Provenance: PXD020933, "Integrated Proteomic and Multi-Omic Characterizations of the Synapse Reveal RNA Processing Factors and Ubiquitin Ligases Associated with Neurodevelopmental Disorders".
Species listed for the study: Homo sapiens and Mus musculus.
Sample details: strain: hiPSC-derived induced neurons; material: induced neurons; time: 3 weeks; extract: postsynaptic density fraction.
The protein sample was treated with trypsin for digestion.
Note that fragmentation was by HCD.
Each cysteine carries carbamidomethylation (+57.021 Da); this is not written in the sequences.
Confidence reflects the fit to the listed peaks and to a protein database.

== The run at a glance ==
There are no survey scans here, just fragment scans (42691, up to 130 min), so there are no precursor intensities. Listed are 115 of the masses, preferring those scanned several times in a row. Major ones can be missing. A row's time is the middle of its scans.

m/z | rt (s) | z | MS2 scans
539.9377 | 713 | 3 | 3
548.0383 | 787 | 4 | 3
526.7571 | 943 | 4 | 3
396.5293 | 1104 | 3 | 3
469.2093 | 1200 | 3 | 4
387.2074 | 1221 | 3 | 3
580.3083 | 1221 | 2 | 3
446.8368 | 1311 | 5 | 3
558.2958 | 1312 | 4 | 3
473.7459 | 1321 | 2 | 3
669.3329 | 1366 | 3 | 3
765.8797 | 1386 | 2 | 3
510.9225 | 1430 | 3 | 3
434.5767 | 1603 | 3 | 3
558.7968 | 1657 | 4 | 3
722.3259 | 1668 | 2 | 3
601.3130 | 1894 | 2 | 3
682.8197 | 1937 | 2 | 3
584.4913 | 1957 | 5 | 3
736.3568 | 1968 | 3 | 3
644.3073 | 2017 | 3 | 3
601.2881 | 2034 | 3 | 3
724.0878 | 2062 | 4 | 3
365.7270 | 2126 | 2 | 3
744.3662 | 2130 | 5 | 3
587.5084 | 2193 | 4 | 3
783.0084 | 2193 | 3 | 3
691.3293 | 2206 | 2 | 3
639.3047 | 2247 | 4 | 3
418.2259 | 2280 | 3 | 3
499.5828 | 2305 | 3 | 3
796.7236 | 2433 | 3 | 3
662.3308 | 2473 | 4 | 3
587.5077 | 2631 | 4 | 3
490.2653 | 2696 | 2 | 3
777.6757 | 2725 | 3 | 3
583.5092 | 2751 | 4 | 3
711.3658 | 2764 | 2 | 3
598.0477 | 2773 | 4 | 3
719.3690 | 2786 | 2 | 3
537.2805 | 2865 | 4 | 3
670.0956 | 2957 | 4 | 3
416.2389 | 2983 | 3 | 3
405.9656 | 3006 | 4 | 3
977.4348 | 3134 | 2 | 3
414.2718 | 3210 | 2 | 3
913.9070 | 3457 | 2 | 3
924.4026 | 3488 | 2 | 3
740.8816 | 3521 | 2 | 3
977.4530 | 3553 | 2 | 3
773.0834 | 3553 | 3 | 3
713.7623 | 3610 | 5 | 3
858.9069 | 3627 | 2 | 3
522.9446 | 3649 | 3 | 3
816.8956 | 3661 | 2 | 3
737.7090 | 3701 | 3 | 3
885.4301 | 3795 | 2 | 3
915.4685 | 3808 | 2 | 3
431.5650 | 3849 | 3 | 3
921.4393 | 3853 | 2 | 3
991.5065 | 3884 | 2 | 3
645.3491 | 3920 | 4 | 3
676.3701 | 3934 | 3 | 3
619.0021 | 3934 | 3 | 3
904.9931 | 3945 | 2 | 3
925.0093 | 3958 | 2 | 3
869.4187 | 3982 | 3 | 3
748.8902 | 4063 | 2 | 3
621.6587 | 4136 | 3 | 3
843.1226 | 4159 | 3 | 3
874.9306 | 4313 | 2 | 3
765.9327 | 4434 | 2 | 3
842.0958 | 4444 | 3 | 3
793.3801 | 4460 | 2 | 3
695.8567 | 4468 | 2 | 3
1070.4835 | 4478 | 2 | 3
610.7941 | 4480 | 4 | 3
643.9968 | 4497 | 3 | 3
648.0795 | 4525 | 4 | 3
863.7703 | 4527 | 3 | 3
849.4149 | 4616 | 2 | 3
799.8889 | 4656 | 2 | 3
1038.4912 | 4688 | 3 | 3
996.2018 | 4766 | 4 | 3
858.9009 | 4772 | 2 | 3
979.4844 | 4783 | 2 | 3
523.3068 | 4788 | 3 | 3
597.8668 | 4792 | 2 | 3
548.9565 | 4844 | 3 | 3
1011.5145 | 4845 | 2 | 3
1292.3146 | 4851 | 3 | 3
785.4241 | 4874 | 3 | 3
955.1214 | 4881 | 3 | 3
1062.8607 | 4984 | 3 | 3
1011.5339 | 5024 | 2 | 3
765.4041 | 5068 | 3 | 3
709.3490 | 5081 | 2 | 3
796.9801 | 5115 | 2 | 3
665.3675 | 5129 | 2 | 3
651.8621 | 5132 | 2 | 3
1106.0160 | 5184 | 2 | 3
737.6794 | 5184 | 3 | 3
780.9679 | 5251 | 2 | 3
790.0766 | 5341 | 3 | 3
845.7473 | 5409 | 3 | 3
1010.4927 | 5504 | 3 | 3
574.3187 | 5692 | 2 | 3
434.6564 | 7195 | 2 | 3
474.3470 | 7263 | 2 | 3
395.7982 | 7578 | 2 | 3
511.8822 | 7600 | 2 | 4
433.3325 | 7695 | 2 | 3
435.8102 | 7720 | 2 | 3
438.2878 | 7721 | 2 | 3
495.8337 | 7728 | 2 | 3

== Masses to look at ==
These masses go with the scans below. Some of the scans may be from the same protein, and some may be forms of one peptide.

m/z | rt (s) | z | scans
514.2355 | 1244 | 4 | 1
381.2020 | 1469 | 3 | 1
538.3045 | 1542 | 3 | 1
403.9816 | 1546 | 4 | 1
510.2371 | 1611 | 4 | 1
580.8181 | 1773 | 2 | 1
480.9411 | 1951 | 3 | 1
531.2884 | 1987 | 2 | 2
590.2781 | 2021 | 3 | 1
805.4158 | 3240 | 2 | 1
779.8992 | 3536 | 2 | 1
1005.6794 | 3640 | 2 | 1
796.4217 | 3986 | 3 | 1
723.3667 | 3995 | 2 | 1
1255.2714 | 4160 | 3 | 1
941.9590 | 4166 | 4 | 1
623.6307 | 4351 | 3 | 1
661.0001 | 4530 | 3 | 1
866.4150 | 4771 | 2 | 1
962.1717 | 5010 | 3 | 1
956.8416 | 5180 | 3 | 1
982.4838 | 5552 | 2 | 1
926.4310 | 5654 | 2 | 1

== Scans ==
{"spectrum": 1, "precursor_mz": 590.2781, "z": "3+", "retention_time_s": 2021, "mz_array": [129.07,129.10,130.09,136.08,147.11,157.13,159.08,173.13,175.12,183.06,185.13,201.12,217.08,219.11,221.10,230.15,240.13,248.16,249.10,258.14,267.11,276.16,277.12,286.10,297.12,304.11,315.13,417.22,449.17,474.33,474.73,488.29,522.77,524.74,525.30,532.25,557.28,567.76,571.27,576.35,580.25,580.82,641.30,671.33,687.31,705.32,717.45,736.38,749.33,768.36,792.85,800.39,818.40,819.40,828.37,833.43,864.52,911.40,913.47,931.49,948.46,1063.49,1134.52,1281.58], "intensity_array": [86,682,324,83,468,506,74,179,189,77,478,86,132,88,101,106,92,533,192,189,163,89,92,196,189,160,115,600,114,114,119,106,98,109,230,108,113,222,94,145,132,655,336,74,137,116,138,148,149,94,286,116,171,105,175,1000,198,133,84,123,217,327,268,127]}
Peak identities: 157.13 is a2+ | 159.08 is int AS | 175.12 is y1+ | 185.13 is b2+ | 217.08 is int SE | 219.11 is int FA | 277.12 is int EF | 286.10 is int SSE-H2O | 304.11 is int SSE | 417.22 is y7++ | 449.17 is int FADD | 474.73 is y8++ | 532.25 is y9++ | 567.76 is y10++ | 576.35 is y5+ | 641.30 is y11++ | 736.38 is y6+ | 749.33 is y13++ | 792.85 is y14++ | 828.37 is y15++ | 833.43 is y7+ | 948.46 is y8+ | 1063.49 is y9+ | 1134.52 is y10+ | 1281.58 is y11+
Rank 1: IASSEFADDPCSSVKR, probability 99%
Source protein: Catenin alpha-2 (CTNNA2, P26232)
Further peaks fit a co-eluting peptide: EGQFKDIITK (2+), giving 147.11 is y1+ | 248.16 is y2+ | 315.13 is b3+ | 474.33 is y4+ | 705.32 is b6+ | 717.45 is y6+ | 818.40 is b7+ | 864.52 is y7+ | 931.49 is b8+

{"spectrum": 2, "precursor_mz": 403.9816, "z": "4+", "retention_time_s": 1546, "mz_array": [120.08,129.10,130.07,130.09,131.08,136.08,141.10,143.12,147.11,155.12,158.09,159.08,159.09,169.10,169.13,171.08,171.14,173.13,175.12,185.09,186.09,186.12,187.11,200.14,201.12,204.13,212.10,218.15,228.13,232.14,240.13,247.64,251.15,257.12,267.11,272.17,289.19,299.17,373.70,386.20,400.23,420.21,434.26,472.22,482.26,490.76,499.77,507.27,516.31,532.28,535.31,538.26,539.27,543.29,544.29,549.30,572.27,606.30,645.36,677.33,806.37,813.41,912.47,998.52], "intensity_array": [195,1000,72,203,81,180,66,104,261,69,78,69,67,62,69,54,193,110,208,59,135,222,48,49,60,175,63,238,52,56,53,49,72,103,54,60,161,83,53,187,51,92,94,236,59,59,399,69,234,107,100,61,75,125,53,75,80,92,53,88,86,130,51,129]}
Peak identities: 129.10 is y1-H2O+ | 130.09 is y1-NH3+ | 147.11 is y1+ | 169.10 is b2-NH3+ | 186.12 is b2+ | 200.14 is y2-H2O+ | 201.12 is y2-NH3+ | 218.15 is y2+ | 257.12 is int NAA | 289.19 is y3+ | 299.17 is int INA | 386.20 is y4-NH3+ | 490.76 is b10-H2O++ | 499.77 is b10++ | 516.31 is y5+ | 549.30 is b11++ | 998.52 is b10+
Rank 1: GKGPLKNTSDVINAAK, probability 90%
Source protein: Catenin alpha-2 (CTNNA2, P26232)

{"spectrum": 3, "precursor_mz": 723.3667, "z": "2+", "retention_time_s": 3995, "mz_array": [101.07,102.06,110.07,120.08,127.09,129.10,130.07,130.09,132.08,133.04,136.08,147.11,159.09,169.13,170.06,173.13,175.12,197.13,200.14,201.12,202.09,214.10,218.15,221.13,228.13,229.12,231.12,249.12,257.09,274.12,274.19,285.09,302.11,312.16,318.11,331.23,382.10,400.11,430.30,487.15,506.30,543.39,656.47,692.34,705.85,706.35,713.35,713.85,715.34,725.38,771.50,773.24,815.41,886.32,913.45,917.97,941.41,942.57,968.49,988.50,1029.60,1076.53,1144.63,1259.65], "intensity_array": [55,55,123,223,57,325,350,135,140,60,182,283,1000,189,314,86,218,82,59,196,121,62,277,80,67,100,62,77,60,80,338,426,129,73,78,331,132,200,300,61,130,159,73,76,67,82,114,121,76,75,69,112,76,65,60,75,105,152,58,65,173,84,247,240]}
Peak identities: 129.10 is y1-H2O+ | 130.09 is y1-NH3+ | 147.11 is y1+ | 159.09 is Imm-W | 200.14 is y2-H2O+ | 201.12 is y2-NH3+ | 218.15 is y2+ | 229.12 is int DI | 274.12 is a2+ | 302.11 is b2+ | 331.23 is y3+ | 430.30 is y4+ | 543.39 is y5+ | 656.47 is y6+ | 771.50 is y7+ | 773.24 is b7-NH3+ | 886.32 is b8-NH3+ | 942.57 is y9+ | 1029.60 is y10+ | 1144.63 is y11+ | 1259.65 is y12+
Rank 1: WDDSGNDIIVLAK, probability 99%
Source protein: Catenin alpha-2 (CTNNA2, P26232) (or a close relative)

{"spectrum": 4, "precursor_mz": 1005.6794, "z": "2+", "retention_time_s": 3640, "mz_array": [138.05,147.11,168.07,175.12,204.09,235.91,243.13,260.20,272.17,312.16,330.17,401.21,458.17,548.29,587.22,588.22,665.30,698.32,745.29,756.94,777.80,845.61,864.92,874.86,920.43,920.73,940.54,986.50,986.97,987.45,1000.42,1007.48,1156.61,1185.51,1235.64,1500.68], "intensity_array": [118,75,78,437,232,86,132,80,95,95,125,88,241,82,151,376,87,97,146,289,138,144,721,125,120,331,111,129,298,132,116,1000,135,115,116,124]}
Peak identities: -
Rank 1: unassigned

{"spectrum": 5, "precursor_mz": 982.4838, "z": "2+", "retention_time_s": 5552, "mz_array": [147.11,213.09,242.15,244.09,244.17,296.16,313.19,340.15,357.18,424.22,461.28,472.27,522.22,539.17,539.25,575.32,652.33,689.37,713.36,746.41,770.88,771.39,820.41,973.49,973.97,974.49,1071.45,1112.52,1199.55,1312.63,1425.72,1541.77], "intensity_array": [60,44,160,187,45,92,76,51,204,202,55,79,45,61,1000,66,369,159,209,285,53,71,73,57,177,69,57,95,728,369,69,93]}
Peak identities: 147.11 is y1+ | 242.15 is int LQ | 244.09 is int QD | 296.16 is b3+ | 313.19 is int ALQ | 357.18 is int LQD | 424.22 is b4+ | 461.28 is y4+ | 522.22 is b5-NH3+ | 539.25 is b5+ | 575.32 is y5+ | 652.33 is b6+ | 689.37 is y6+ | 713.36 is y12++ | 770.88 is y13++ | 820.41 is y7+ | 973.97 is precursor-NH3++ | 1112.52 is y9+ | 1199.55 is y10+ | 1312.63 is y11+ | 1425.72 is y12+
Rank 1: [Gln->pyro-Glu]-QALQDLLSEYMNNTGRK, probability 99%
Source protein: Catenin alpha-2 (CTNNA2, P26232)

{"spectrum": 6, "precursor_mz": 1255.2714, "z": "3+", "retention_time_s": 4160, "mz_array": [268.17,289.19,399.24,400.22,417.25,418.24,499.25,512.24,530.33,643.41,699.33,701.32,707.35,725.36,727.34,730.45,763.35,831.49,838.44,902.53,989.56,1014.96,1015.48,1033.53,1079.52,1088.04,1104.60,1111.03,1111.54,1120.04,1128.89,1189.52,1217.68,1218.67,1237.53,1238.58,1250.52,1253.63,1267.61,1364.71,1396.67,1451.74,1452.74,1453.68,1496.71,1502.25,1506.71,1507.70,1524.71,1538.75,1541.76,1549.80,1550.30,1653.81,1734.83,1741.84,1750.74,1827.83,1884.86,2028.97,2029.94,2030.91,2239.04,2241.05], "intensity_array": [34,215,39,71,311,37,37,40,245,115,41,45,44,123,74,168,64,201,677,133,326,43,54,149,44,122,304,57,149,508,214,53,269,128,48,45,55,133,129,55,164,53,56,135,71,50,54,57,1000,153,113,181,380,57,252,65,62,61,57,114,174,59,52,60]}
Peak identities: 268.17 is int PIG | 289.19 is y3+ | 399.24 is y4-H2O+ | 400.22 is b4+ | 417.25 is y4+ | 499.25 is int PIGSGS | 530.33 is y5+ | 643.41 is y6+ | 707.35 is b7-H2O+ | 725.36 is b7+ | 727.34 is b14++ | 730.45 is y7+ | 831.49 is y8+ | 838.44 is b8+ | 902.53 is y9+ | 989.56 is y10+ | 1014.96 is y21++ | 1088.04 is y23-CH4SO++ | 1104.60 is y11+ | 1111.03 is y23-H2O++ | 1111.54 is y23-NH3++ | 1120.04 is y23++ | 1217.68 is y12+ | 1267.61 is b12+ | 1364.71 is y13+ | 1396.67 is b13+ | 1451.74 is y14+ | 1452.74 is y14+ M+1 | 1453.68 is b14+ | 1496.71 is a15+ | 1506.71 is b15-H2O+ | 1507.70 is b15-NH3+ | 1524.71 is b15+ | 1538.75 is y15+ | 1653.81 is y16+ | 1734.83 is b17+ | 1827.83 is y18+ | 1884.86 is y19+ | 2028.97 is y21+ | 2239.04 is y23+
Rank 1: ASQLSTHLPTCAEGAPIGSGSSDSSM[Oxidation]LDSATSLIQAAK at M+1, probability 99%
Source protein: Catenin alpha-2 (CTNNA2, P26232)

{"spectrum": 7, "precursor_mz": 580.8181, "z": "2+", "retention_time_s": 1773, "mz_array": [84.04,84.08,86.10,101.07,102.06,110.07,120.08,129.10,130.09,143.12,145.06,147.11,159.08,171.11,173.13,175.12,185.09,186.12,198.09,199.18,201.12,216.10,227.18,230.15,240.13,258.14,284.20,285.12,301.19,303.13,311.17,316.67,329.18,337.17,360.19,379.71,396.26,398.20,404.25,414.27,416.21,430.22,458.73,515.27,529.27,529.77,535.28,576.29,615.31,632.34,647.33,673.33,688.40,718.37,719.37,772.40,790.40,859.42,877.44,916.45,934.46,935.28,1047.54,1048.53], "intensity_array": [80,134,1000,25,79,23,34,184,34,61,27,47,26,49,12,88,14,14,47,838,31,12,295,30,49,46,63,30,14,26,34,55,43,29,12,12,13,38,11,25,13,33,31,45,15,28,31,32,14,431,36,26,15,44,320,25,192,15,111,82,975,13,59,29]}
Peak identities: 86.10 is Imm-L/I | 143.12 is int LG-CO | 145.06 is int GS | 159.08 is int SA | 171.11 is int LG | 175.12 is y1+ | 185.09 is int SP | 198.09 is int GSA-H2O | 199.18 is a2+ | 216.10 is int GSA | 227.18 is b2+ | 240.13 is int LGS-H2O | 258.14 is int LGS | 284.20 is b3+ | 303.13 is int GSAS | 316.67 is y6++ | 329.18 is int LGSA | 360.19 is y7++ | 430.22 is y9-H2O++ | 458.73 is y10-H2O++ | 515.27 is y11-H2O++ | 535.28 is y5+ | 615.31 is y6-NH3+ | 632.34 is y6+ | 719.37 is y7+ | 772.40 is y8-H2O+ | 790.40 is y8+ | 859.42 is y9-H2O+ | 877.44 is y9+ | 916.45 is y10-H2O+ | 934.46 is y10+ | 1047.54 is y11+
Rank 1: LLGSASPSSSVR, probability 99%
Source protein: Peripherin (PRPH, P41219)

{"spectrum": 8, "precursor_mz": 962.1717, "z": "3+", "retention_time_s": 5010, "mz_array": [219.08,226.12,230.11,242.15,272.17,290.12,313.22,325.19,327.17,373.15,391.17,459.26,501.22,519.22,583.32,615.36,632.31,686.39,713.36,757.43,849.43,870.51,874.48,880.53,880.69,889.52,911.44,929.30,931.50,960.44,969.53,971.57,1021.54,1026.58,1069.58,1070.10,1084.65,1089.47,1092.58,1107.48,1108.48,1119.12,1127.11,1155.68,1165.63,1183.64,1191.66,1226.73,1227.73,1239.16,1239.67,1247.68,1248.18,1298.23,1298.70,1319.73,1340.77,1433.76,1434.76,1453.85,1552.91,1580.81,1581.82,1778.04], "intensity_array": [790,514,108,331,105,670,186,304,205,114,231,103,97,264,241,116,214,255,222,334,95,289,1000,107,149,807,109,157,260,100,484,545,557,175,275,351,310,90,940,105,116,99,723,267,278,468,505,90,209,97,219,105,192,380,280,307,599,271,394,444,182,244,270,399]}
Peak identities: 219.08 is b2+ | 226.12 is b3-CH4SO+ | 230.11 is int TQ | 290.12 is b3+ | 325.19 is int PQV | 327.17 is b4-CH4SO+ | 373.15 is b4-H2O+ | 391.17 is b4+ | 459.26 is y4+ | 501.22 is b5-H2O+ | 519.22 is b5+ | 615.36 is y5+ | 632.31 is b6+ | 686.39 is y6+ | 757.43 is y7+ | 870.51 is y8+ | 889.52 is y17++ | 969.53 is y18++ | 971.57 is y9+ | 1069.58 is y20++ | 1084.65 is y10+ | 1089.47 is b10-H2O+ | 1107.48 is b10+ | 1108.48 is b10+ M+1 | 1127.11 is y21++ | 1155.68 is y11+ | 1183.64 is y22++ | 1226.73 is y12+ | 1239.16 is y23-NH3++ | 1239.67 is y23-NH3++ M+1 | 1247.68 is y23++ | 1248.18 is y23++ M+1 | 1340.77 is y13+ | 1453.85 is y14+ | 1552.91 is y15+ | 1778.04 is y17+
Rank 1: M[Oxidation]AATQIDSLCPQVINAALTLAARPQSK, probability 99%
Source protein: Catenin alpha-2 (CTNNA2, P26232)
Further peaks fit a co-eluting peptide: LGAVFNQVAFPLQYTPR (2+), giving 242.15 is b3+ | 272.17 is y2+ | 874.48 is y7+ | 1021.54 is y8+ | 1092.58 is y9+ | 1433.76 is y12+

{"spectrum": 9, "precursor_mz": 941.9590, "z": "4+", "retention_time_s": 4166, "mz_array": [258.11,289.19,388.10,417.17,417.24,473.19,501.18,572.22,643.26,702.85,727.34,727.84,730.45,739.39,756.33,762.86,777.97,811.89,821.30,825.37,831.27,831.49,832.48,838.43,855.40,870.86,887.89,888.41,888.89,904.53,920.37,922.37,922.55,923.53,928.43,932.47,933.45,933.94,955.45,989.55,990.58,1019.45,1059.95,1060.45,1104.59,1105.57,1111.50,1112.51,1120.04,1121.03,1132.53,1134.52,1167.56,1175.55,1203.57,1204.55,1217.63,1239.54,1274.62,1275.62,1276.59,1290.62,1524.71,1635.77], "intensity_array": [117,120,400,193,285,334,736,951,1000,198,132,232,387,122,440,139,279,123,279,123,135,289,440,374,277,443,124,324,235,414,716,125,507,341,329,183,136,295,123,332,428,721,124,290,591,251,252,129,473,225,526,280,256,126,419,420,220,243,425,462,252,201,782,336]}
Peak identities: 258.11 is int AEG | 289.19 is y3+ | 417.24 is y4+ | 727.34 is b14++ | 727.84 is b14++ M+1 | 730.45 is y7+ | 762.86 is b15++ | 831.49 is y8+ | 838.43 is b8+ | 933.94 is y19-H2O++ | 989.55 is y10+ | 1104.59 is y11+ | 1120.04 is y23++ | 1175.55 is y25-NH3++ | 1275.62 is y27-NH3++ | 1524.71 is b15+ | 1635.77 is y16-H2O+
Rank 1: ASQLSTHLPTCAEGAPIGSGSSDSSM[Oxidation]LDSATSLIQAAK at M+2, probability 60%
Source protein: Catenin alpha-2 (CTNNA2, P26232), if the peptide is right

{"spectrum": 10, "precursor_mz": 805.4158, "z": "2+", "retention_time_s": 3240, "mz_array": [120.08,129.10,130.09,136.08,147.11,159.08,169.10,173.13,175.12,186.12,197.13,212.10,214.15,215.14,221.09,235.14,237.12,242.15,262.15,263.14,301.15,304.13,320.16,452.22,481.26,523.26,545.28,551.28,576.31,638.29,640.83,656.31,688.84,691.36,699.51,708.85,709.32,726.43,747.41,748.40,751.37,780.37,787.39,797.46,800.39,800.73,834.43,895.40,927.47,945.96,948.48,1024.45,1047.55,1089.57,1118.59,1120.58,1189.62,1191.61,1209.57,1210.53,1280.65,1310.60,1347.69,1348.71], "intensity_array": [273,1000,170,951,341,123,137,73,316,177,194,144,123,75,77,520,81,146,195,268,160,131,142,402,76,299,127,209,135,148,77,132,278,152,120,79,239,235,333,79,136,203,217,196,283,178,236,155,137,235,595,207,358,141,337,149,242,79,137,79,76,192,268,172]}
Peak identities: 129.10 is y1-H2O+ | 130.09 is y1-NH3+ | 136.08 is Imm-Y | 147.11 is y1+ | 235.14 is a2+ | 242.15 is int AAV | 263.14 is b2+ | 301.15 is int VNS | 320.16 is b3+ | 452.22 is y3+ | 545.28 is b6-H2O+ | 551.28 is y4+ | 747.41 is y6+ | 834.43 is y7+ | 948.48 is y8+ | 1047.55 is y9+ | 1118.59 is y10+ | 1189.62 is y11+ | 1347.69 is y13+
Rank 1: VYGTAAVNSPVVSW[Dioxidation]K, probability 90%
Source protein: Catenin alpha-2 (CTNNA2, P26232)

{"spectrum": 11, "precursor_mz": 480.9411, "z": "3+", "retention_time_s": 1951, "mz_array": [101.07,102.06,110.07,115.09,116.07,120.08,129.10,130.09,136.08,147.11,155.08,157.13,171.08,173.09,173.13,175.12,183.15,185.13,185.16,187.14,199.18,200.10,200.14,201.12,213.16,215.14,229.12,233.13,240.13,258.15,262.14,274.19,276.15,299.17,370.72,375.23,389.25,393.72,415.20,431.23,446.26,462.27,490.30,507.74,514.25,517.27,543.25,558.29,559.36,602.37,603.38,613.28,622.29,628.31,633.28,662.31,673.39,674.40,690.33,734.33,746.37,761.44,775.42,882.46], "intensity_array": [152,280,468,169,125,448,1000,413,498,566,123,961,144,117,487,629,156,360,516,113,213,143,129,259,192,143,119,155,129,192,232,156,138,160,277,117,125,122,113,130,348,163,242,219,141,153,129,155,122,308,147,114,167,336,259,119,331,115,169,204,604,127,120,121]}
Peak identities: 102.06 is Imm-E | 129.10 is y1-H2O+ | 130.09 is y1-NH3+ | 147.11 is y1+ | 240.13 is b2-H2O+ | 258.15 is b2+ | 262.14 is y2+ | 375.23 is y3+ | 446.26 is y4+ | 558.29 is b5+ | 673.39 is y6+ | 882.46 is b8+
Rank 1: KEKGDPLNIAIDK, probability 99%
Source protein: Catenin alpha-2 (CTNNA2, P26232)

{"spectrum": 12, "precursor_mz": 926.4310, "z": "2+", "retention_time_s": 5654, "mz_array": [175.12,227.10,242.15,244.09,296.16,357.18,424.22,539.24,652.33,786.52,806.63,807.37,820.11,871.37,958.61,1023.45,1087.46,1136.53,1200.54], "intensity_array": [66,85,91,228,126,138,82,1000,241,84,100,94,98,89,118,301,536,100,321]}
Relative to scan 5, this peptide measures about 112.11 Da lighter. Shared peaks include scan 5's b3+, b4+, b5+ and b6+. Shifted by that mass: scan 5's y10+ to 1087.46 (y9+ here), y11+ to 1200.54 (y10+ here).
Peak identities: 175.12 is y1+ | 242.15 is int LQ | 244.09 is int QD | 296.16 is b3+ | 357.18 is int LQD | 424.22 is b4+ | 539.24 is b5+ | 652.33 is b6+ | 807.37 is y7-CH4SO+ | 871.37 is y7+ | 1023.45 is y9-CH4SO+ | 1087.46 is y9+ | 1136.53 is y10-CH4SO+ | 1200.54 is y10+
Rank 1: [Gln->pyro-Glu]-QALQDLLSEYM[Oxidation]NNTGR, probability 90%
Source protein: Catenin alpha-2 (CTNNA2, P26232)

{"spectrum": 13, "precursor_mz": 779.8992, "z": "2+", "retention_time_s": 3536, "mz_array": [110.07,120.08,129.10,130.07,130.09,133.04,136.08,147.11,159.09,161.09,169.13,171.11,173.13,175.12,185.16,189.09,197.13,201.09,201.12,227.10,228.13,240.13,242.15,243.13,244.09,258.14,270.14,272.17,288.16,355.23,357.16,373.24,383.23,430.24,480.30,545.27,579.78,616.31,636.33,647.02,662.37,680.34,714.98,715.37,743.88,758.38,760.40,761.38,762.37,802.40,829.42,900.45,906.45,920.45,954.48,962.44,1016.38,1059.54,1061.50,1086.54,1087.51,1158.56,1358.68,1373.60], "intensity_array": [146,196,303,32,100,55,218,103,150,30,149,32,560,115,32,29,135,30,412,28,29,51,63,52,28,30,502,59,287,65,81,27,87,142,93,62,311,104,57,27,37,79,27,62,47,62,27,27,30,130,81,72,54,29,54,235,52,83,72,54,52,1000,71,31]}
Peak identities: 133.04 is Imm-C(cam) | 169.13 is int PV-CO | 171.11 is int VA | 173.13 is a2+ | 175.12 is y1+ | 197.13 is int PV | 201.12 is b2+ | 240.13 is int SVA-H2O | 258.14 is int SVA | 270.14 is b3-H2O+ | 272.17 is y2+ | 288.16 is b3+ | 357.16 is int PVC | 383.23 is b4-H2O+ | 430.24 is y4+ | 545.27 is y5+ | 579.78 is y11++ | 616.31 is y6+ | 636.33 is y12++ | 715.37 is y7+ | 802.40 is y8+ | 962.44 is y9+ | 1061.50 is y10+ | 1158.56 is y11+ | 1358.68 is y13+
Rank 1: SLSLPVCSVADSAPR, probability 99%
Source protein: F-box/LRR-repeat protein 18 (FBXL18, Q96ME1)

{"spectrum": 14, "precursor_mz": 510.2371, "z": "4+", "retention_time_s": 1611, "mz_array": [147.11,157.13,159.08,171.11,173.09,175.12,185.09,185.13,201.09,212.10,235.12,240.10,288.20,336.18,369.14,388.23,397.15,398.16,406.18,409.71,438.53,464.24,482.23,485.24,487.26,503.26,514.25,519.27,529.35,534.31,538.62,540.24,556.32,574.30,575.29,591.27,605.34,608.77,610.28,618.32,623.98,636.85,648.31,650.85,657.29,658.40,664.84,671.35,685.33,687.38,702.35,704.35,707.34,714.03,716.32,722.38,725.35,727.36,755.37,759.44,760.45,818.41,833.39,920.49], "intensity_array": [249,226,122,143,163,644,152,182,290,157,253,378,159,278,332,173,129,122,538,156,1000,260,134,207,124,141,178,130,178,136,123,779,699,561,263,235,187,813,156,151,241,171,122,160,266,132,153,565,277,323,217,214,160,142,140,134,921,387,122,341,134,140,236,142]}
Peak identities: 175.12 is y1+ | 212.10 is a2+ | 240.10 is b2+ | 369.14 is b3+ | 388.23 is y4+ | 406.18 is y10+++ | 438.53 is y11+++ | 482.23 is b4+ | 519.27 is y5+ | 540.24 is y9++ | 608.77 is y10++ | 648.31 is y6+ | 657.29 is y11++ | 707.34 is b6-H2O+ | 725.35 is b6+
Rank 1: [Gln->pyro-Glu]-QQELKDPHCRDEMAAAR, probability 99%
Source protein: Catenin alpha-2 (CTNNA2, P26232)

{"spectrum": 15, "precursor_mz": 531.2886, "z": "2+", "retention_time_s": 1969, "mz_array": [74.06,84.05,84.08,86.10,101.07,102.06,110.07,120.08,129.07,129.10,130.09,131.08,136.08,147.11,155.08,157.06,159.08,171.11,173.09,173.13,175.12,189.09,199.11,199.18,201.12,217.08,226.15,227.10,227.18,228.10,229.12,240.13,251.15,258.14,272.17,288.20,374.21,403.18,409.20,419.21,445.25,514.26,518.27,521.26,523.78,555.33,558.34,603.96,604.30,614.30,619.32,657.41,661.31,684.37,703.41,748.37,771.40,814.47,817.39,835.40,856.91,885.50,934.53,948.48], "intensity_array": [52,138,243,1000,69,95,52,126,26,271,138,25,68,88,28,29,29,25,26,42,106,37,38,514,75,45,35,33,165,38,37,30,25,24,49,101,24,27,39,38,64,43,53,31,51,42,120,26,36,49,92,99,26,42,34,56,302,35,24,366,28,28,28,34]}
Peak identities: 74.06 is Imm-T | 84.05 is Imm-E-H2O | 86.10 is Imm-L/I | 102.06 is Imm-E | 173.13 is int LS-CO | 175.12 is y1+ | 189.09 is int SE-CO | 199.18 is a2+ | 201.12 is int LS | 217.08 is int SE | 227.18 is b2+ | 272.17 is y2+ | 409.20 is y7-H2O++ | 419.21 is y3+ | 518.27 is y4+ | 555.33 is y5-CH4SO+ | 619.32 is y5+ | 748.37 is y6+ | 771.40 is y7-CH4SO+ | 817.39 is y7-H2O+ | 835.40 is y7+ | 948.48 is y8+
Rank 1: LLSETVM[Oxidation]PR, probability 99%
Source protein: Catenin alpha-2 (CTNNA2, P26232)

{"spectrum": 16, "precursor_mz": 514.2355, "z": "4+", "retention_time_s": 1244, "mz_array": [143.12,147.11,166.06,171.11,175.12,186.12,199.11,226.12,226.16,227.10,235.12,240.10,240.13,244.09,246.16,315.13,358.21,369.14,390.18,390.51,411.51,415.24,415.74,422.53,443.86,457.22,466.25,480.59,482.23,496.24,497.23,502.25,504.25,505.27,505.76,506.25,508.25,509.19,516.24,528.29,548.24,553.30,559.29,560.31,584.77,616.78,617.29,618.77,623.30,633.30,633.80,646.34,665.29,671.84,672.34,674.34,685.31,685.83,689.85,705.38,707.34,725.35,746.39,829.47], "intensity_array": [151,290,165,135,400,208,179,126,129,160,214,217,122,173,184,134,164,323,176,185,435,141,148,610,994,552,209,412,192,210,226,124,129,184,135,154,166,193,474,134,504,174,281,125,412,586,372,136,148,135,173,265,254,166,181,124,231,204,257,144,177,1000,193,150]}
Compared with scan 14, the neutral mass is about 15.99 Da heavier. The peaks in common include scan 14's b2+, b3+, b4+, b6+ and y1+. Shifted by that mass, divided by the ion's charge: that scan's y9++ to 548.24, y10+++ to 411.51, y11++ to 665.29, y11+++ to 443.86.
Peak identities: 175.12 is y1+ | 240.10 is b2+ | 246.16 is y2+ | 369.14 is b3+ | 411.51 is y10+++ | 443.86 is y11+++ | 482.23 is b4+ | 516.24 is y9-CH4SO++ | 548.24 is y9++ | 665.29 is y11++ | 685.31 is precursor+++ | 707.34 is b6-H2O+ | 725.35 is b6+
Rank 1: [Gln->pyro-Glu]-QQELKDPHCRDEM[Oxidation]AAAR, probability 99%
Source protein: Catenin alpha-2 (CTNNA2, P26232)

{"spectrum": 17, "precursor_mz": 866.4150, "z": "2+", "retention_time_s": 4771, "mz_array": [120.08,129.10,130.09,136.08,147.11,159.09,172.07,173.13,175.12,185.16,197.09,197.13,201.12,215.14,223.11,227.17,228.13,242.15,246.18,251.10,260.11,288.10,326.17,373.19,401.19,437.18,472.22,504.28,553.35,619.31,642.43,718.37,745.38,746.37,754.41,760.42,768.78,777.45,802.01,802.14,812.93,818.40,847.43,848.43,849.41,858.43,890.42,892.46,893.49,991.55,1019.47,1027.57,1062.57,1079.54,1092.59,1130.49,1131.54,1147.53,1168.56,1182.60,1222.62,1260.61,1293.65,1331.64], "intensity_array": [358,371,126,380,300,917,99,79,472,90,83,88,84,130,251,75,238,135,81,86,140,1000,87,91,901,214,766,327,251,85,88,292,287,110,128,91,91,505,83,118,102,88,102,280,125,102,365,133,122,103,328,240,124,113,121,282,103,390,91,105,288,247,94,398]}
Peak identities: 175.12 is y1+ | 197.13 is int TL-H2O | 215.14 is int TL | 242.15 is int LQ | 260.11 is a2+ | 288.10 is b2+ | 373.19 is a3+ | 401.19 is b3+ | 472.22 is b4+ | 504.28 is y4+ | 619.31 is y5+ | 718.37 is y6+ | 890.42 is y8+ | 1019.47 is y9+ | 1130.49 is y10-NH3+ | 1147.53 is y10+ | 1260.61 is y11+ | 1331.64 is y12+
Rank 1: [Formyl]-CVIALQEGDVDTLDR, probability 85%
Source protein: Catenin alpha-2 (CTNNA2, P26232)

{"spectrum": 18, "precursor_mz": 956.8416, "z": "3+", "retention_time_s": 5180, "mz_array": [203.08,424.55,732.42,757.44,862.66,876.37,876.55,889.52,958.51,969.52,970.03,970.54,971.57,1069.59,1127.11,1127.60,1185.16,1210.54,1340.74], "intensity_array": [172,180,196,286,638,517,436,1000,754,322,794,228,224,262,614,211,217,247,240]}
Compared with scan 8, this peptide measures about 15.99 Da lighter. Recurring here: that scan's y7+, y9+, y13+, y17++, y18++, y20++ and y21++. Moved by the same mass: scan 8's b2+ to 203.08.
Peak identities: 203.08 is b2+ | 757.44 is y7+ | 889.52 is y17++ | 969.52 is y18++ | 971.57 is y9+ | 1069.59 is y20++ | 1127.11 is y21++ | 1340.74 is y13+
Rank 1: MAATQIDSLCPQVINAALTLAARPQSK, probability 90%
Source protein: Catenin alpha-2 (CTNNA2, P26232)

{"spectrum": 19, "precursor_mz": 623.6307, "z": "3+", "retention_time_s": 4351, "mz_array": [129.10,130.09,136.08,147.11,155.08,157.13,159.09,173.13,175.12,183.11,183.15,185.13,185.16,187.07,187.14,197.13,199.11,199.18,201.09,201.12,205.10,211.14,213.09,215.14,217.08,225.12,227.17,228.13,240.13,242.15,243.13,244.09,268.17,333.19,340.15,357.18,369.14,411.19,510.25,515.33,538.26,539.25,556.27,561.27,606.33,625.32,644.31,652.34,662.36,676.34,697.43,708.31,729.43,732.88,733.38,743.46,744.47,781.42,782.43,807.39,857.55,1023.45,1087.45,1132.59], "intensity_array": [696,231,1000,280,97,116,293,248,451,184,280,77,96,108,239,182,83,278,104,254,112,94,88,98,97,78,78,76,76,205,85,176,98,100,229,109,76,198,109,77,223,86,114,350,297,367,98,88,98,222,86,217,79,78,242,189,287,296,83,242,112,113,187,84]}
Against scan 12, the neutral mass is about 17.02 Da heavier. Shared peaks include scan 12's y1+ and y9+. Moved by the same mass: scan 12's b5+ to 556.27.
Peak identities: 136.08 is Imm-Y | 175.12 is y1+ | 333.19 is y3+ | 357.18 is int LQD | 538.26 is b5-H2O+ | 539.25 is b5-NH3+ | 556.27 is b5+ | 561.27 is y5+ | 644.31 is y6-CH4SO+ | 652.34 is b6-NH3+ | 708.31 is y6+ | 782.43 is b7+ | 1023.45 is y9-CH4SO+ | 1087.45 is y9+
Rank 1: QALQDLLSEYM[Oxidation]NNTGR, probability 85%
Source protein: Catenin alpha-2 (CTNNA2, P26232)

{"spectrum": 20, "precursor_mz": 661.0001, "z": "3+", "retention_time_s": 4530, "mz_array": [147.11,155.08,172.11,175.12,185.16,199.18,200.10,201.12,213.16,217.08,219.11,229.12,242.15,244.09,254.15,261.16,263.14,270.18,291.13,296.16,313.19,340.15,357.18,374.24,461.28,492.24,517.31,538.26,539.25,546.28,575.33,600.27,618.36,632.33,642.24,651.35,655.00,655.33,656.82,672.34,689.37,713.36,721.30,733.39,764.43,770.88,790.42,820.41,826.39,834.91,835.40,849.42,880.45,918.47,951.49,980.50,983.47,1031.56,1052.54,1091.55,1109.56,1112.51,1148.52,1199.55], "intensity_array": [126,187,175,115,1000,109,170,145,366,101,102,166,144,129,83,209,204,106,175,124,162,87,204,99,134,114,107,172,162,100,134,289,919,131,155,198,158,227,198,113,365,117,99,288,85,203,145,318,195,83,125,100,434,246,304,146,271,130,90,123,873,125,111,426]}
Relative to scan 5, this peptide measures about 17.03 Da heavier. Recurring here: scan 5's y4+, y5+, y6+, y7+, y9+, y10+, y12++ and y13++. Shifted by that mass: that scan's b3+ to 313.19.
Peak identities: 147.11 is y1+ | 172.11 is a2+ | 200.10 is b2+ | 296.16 is b3-NH3+ | 313.19 is b3+ | 357.18 is int LQD | 461.28 is y4+ | 492.24 is y8++ | 538.26 is b5-H2O+ | 539.25 is b5-NH3+ | 575.33 is y5+ | 600.27 is y10++ | 651.35 is b6-H2O+ | 655.00 is precursor-H2O+++ | 655.33 is precursor-NH3+++ | 656.82 is y11++ | 672.34 is y6-NH3+ | 689.37 is y6+ | 713.36 is y12++ | 764.43 is b7-H2O+ | 770.88 is y13++ | 820.41 is y7+ | 826.39 is y14-NH3++ | 834.91 is y14++ | 835.40 is y14++ M+1 | 980.50 is b9-H2O+ | 983.47 is y8+ | 1112.51 is y9+ | 1199.55 is y10+
Rank 1: QALQDLLSEYMNNTGRK, probability 99%
Source protein: Catenin alpha-2 (CTNNA2, P26232)
Further peaks fit a co-eluting peptide: VLGTAFDPFLGGK (2+), giving 213.16 is b2+ | 261.16 is y3+ | 270.18 is b3+ | 374.24 is y4+ | 618.36 is y6+ | 733.39 is y7+ | 880.45 is y8+ | 951.49 is y9+ | 1052.54 is y10+ | 1109.56 is y11+

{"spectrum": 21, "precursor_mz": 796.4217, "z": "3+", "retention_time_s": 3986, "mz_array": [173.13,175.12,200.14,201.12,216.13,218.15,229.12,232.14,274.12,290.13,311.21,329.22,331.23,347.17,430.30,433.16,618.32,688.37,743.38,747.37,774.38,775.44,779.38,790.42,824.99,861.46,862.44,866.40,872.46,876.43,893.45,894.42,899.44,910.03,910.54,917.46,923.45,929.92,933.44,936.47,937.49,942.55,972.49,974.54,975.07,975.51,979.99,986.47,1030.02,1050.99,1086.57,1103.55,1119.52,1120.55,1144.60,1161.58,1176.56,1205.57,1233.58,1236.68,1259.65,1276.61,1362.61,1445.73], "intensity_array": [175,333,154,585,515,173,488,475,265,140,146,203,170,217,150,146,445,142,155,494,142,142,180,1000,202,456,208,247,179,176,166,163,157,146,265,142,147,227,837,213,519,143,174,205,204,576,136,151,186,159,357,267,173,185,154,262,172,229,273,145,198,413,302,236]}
Against scan 3, this peptide measures about 941.52 Da heavier. Recurring here: that scan's y2+, y3+, y4+ and y12+.
Peak identities: 200.14 is y2-H2O+ | 201.12 is y2-NH3+ | 216.13 is b2+ | 218.15 is y2+ | 311.21 is b3-H2O+ | 329.22 is b3+ | 331.23 is y3+ | 430.30 is y4+ | 743.38 is b7+ | 790.42 is precursor-H2O+++ | 866.40 is b16++ | 872.46 is y16++ | 942.55 is y9+ | 1030.02 is y19++ | 1086.57 is y20++ | 1259.65 is y12+ | 1445.73 is y13+
Rank 1: SKLDAEVAKWDDSGNDIIVLAK, probability 99%
Source protein: Catenin alpha-2 (CTNNA2, P26232)
Further peaks fit a co-eluting peptide: WMDWNAPQVQYR (2+), giving 175.12 is y1+ | 433.16 is b3+ | 861.46 is y7+ | 1161.58 is y9+ | 1276.61 is y10+

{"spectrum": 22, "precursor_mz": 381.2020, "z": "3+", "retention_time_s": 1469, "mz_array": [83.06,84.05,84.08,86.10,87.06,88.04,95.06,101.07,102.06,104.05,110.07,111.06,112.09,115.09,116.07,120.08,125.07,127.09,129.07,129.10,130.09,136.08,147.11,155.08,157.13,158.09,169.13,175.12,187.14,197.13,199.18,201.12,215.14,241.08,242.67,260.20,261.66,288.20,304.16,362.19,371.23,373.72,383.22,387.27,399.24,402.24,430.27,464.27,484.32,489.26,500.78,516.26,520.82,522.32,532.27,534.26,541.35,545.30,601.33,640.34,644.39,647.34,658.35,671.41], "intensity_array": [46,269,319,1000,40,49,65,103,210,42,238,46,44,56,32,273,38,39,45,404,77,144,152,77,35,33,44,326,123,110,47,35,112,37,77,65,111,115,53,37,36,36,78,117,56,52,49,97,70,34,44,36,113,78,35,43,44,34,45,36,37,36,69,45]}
Peak identities: -
Rank 1: unidentified

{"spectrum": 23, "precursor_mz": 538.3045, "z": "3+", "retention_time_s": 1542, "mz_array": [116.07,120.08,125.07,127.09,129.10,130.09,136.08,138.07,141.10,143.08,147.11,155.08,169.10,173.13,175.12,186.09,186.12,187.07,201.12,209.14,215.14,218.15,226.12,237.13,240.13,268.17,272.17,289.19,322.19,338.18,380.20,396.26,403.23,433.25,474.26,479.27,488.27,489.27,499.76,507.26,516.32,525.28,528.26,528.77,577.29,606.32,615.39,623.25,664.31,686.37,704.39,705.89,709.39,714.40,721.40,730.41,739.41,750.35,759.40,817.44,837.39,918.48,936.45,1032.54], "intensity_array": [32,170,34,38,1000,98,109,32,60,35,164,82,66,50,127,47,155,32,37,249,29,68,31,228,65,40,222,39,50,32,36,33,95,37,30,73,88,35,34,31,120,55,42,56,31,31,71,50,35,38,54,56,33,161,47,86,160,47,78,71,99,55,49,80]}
Same neutral mass as scan 2, at another charge and at about the same time. Recurring here: that scan's b2+, b10++, y1+, y2+, y3+ and y5+.
Peak identities: 129.10 is y1-H2O+ | 130.09 is y1-NH3+ | 147.11 is y1+ | 169.10 is b2-NH3+ | 186.12 is b2+ | 201.12 is y2-NH3+ | 218.15 is y2+ | 226.12 is b3-NH3+ | 268.17 is int GPL | 289.19 is y3+ | 322.19 is b4-H2O+ | 396.26 is int KGPL | 403.23 is y4+ | 433.25 is b9-H2O++ | 499.76 is b10++ | 516.32 is y5+ | 615.39 is y6+ | 705.89 is y14-NH3++ | 714.40 is y14++ | 730.41 is y7+ | 817.44 is y8+ | 1032.54 is y10+
Rank 1: GKGPLKNTSDVINAAK, probability 99%
Source protein: Catenin alpha-2 (CTNNA2, P26232)

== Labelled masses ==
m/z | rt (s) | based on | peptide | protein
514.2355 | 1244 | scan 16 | [Gln->pyro-Glu]-QQELKDPHCRDEM[Oxidation]AAAR | CTNNA2
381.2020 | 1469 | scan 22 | unknown | -
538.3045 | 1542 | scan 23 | GKGPLKNTSDVINAAK | CTNNA2
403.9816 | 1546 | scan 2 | GKGPLKNTSDVINAAK | CTNNA2
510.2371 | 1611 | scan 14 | [Gln->pyro-Glu]-QQELKDPHCRDEMAAAR | CTNNA2
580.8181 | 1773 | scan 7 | LLGSASPSSSVR | PRPH
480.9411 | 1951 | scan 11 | KEKGDPLNIAIDK | CTNNA2
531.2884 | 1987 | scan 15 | LLSETVM[Oxidation]PR | CTNNA2
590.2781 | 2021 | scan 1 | IASSEFADDPCSSVKR | CTNNA2
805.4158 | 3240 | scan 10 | VYGTAAVNSPVVSW[Dioxidation]K | CTNNA2
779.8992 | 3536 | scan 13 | SLSLPVCSVADSAPR | FBXL18
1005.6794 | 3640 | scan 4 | unknown | -
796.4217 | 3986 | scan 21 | SKLDAEVAKWDDSGNDIIVLAK | CTNNA2
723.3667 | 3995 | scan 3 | WDDSGNDIIVLAK | CTNNA2 (or a close relative)
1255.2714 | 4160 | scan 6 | ASQLSTHLPTCAEGAPIGSGSSDSSM[Oxidation]LDSATSLIQAAK at M+1 | CTNNA2
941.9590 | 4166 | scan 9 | ASQLSTHLPTCAEGAPIGSGSSDSSM[Oxidation]LDSATSLIQAAK at M+2 (uncertain) | CTNNA2, if the peptide is right
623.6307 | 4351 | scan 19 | QALQDLLSEYM[Oxidation]NNTGR | CTNNA2
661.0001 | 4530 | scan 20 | QALQDLLSEYMNNTGRK | CTNNA2
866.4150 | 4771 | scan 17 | [Formyl]-CVIALQEGDVDTLDR | CTNNA2
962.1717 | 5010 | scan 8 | M[Oxidation]AATQIDSLCPQVINAALTLAARPQSK | CTNNA2
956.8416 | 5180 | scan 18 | MAATQIDSLCPQVINAALTLAARPQSK | CTNNA2
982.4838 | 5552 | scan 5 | [Gln->pyro-Glu]-QALQDLLSEYMNNTGRK | CTNNA2
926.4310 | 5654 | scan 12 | [Gln->pyro-Glu]-QALQDLLSEYM[Oxidation]NNTGR | CTNNA2

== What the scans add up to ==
- Scans 1, 2, 3, 5, 6, 8, 10, 11, 12, 14, 15, 16, 17, 18, 19, 20, 21 and 23: 13 peptides of Catenin alpha-2 (CTNNA2, P26232). These scans cover residues 105-120, 194-210, 340-368, 450-476, 524-538, 576-584, 695-716, 731-746, 833-870 and 893-907 of its 953 residues. 1 of the peptides could also come from a close relative. Scan 9 may belong here too.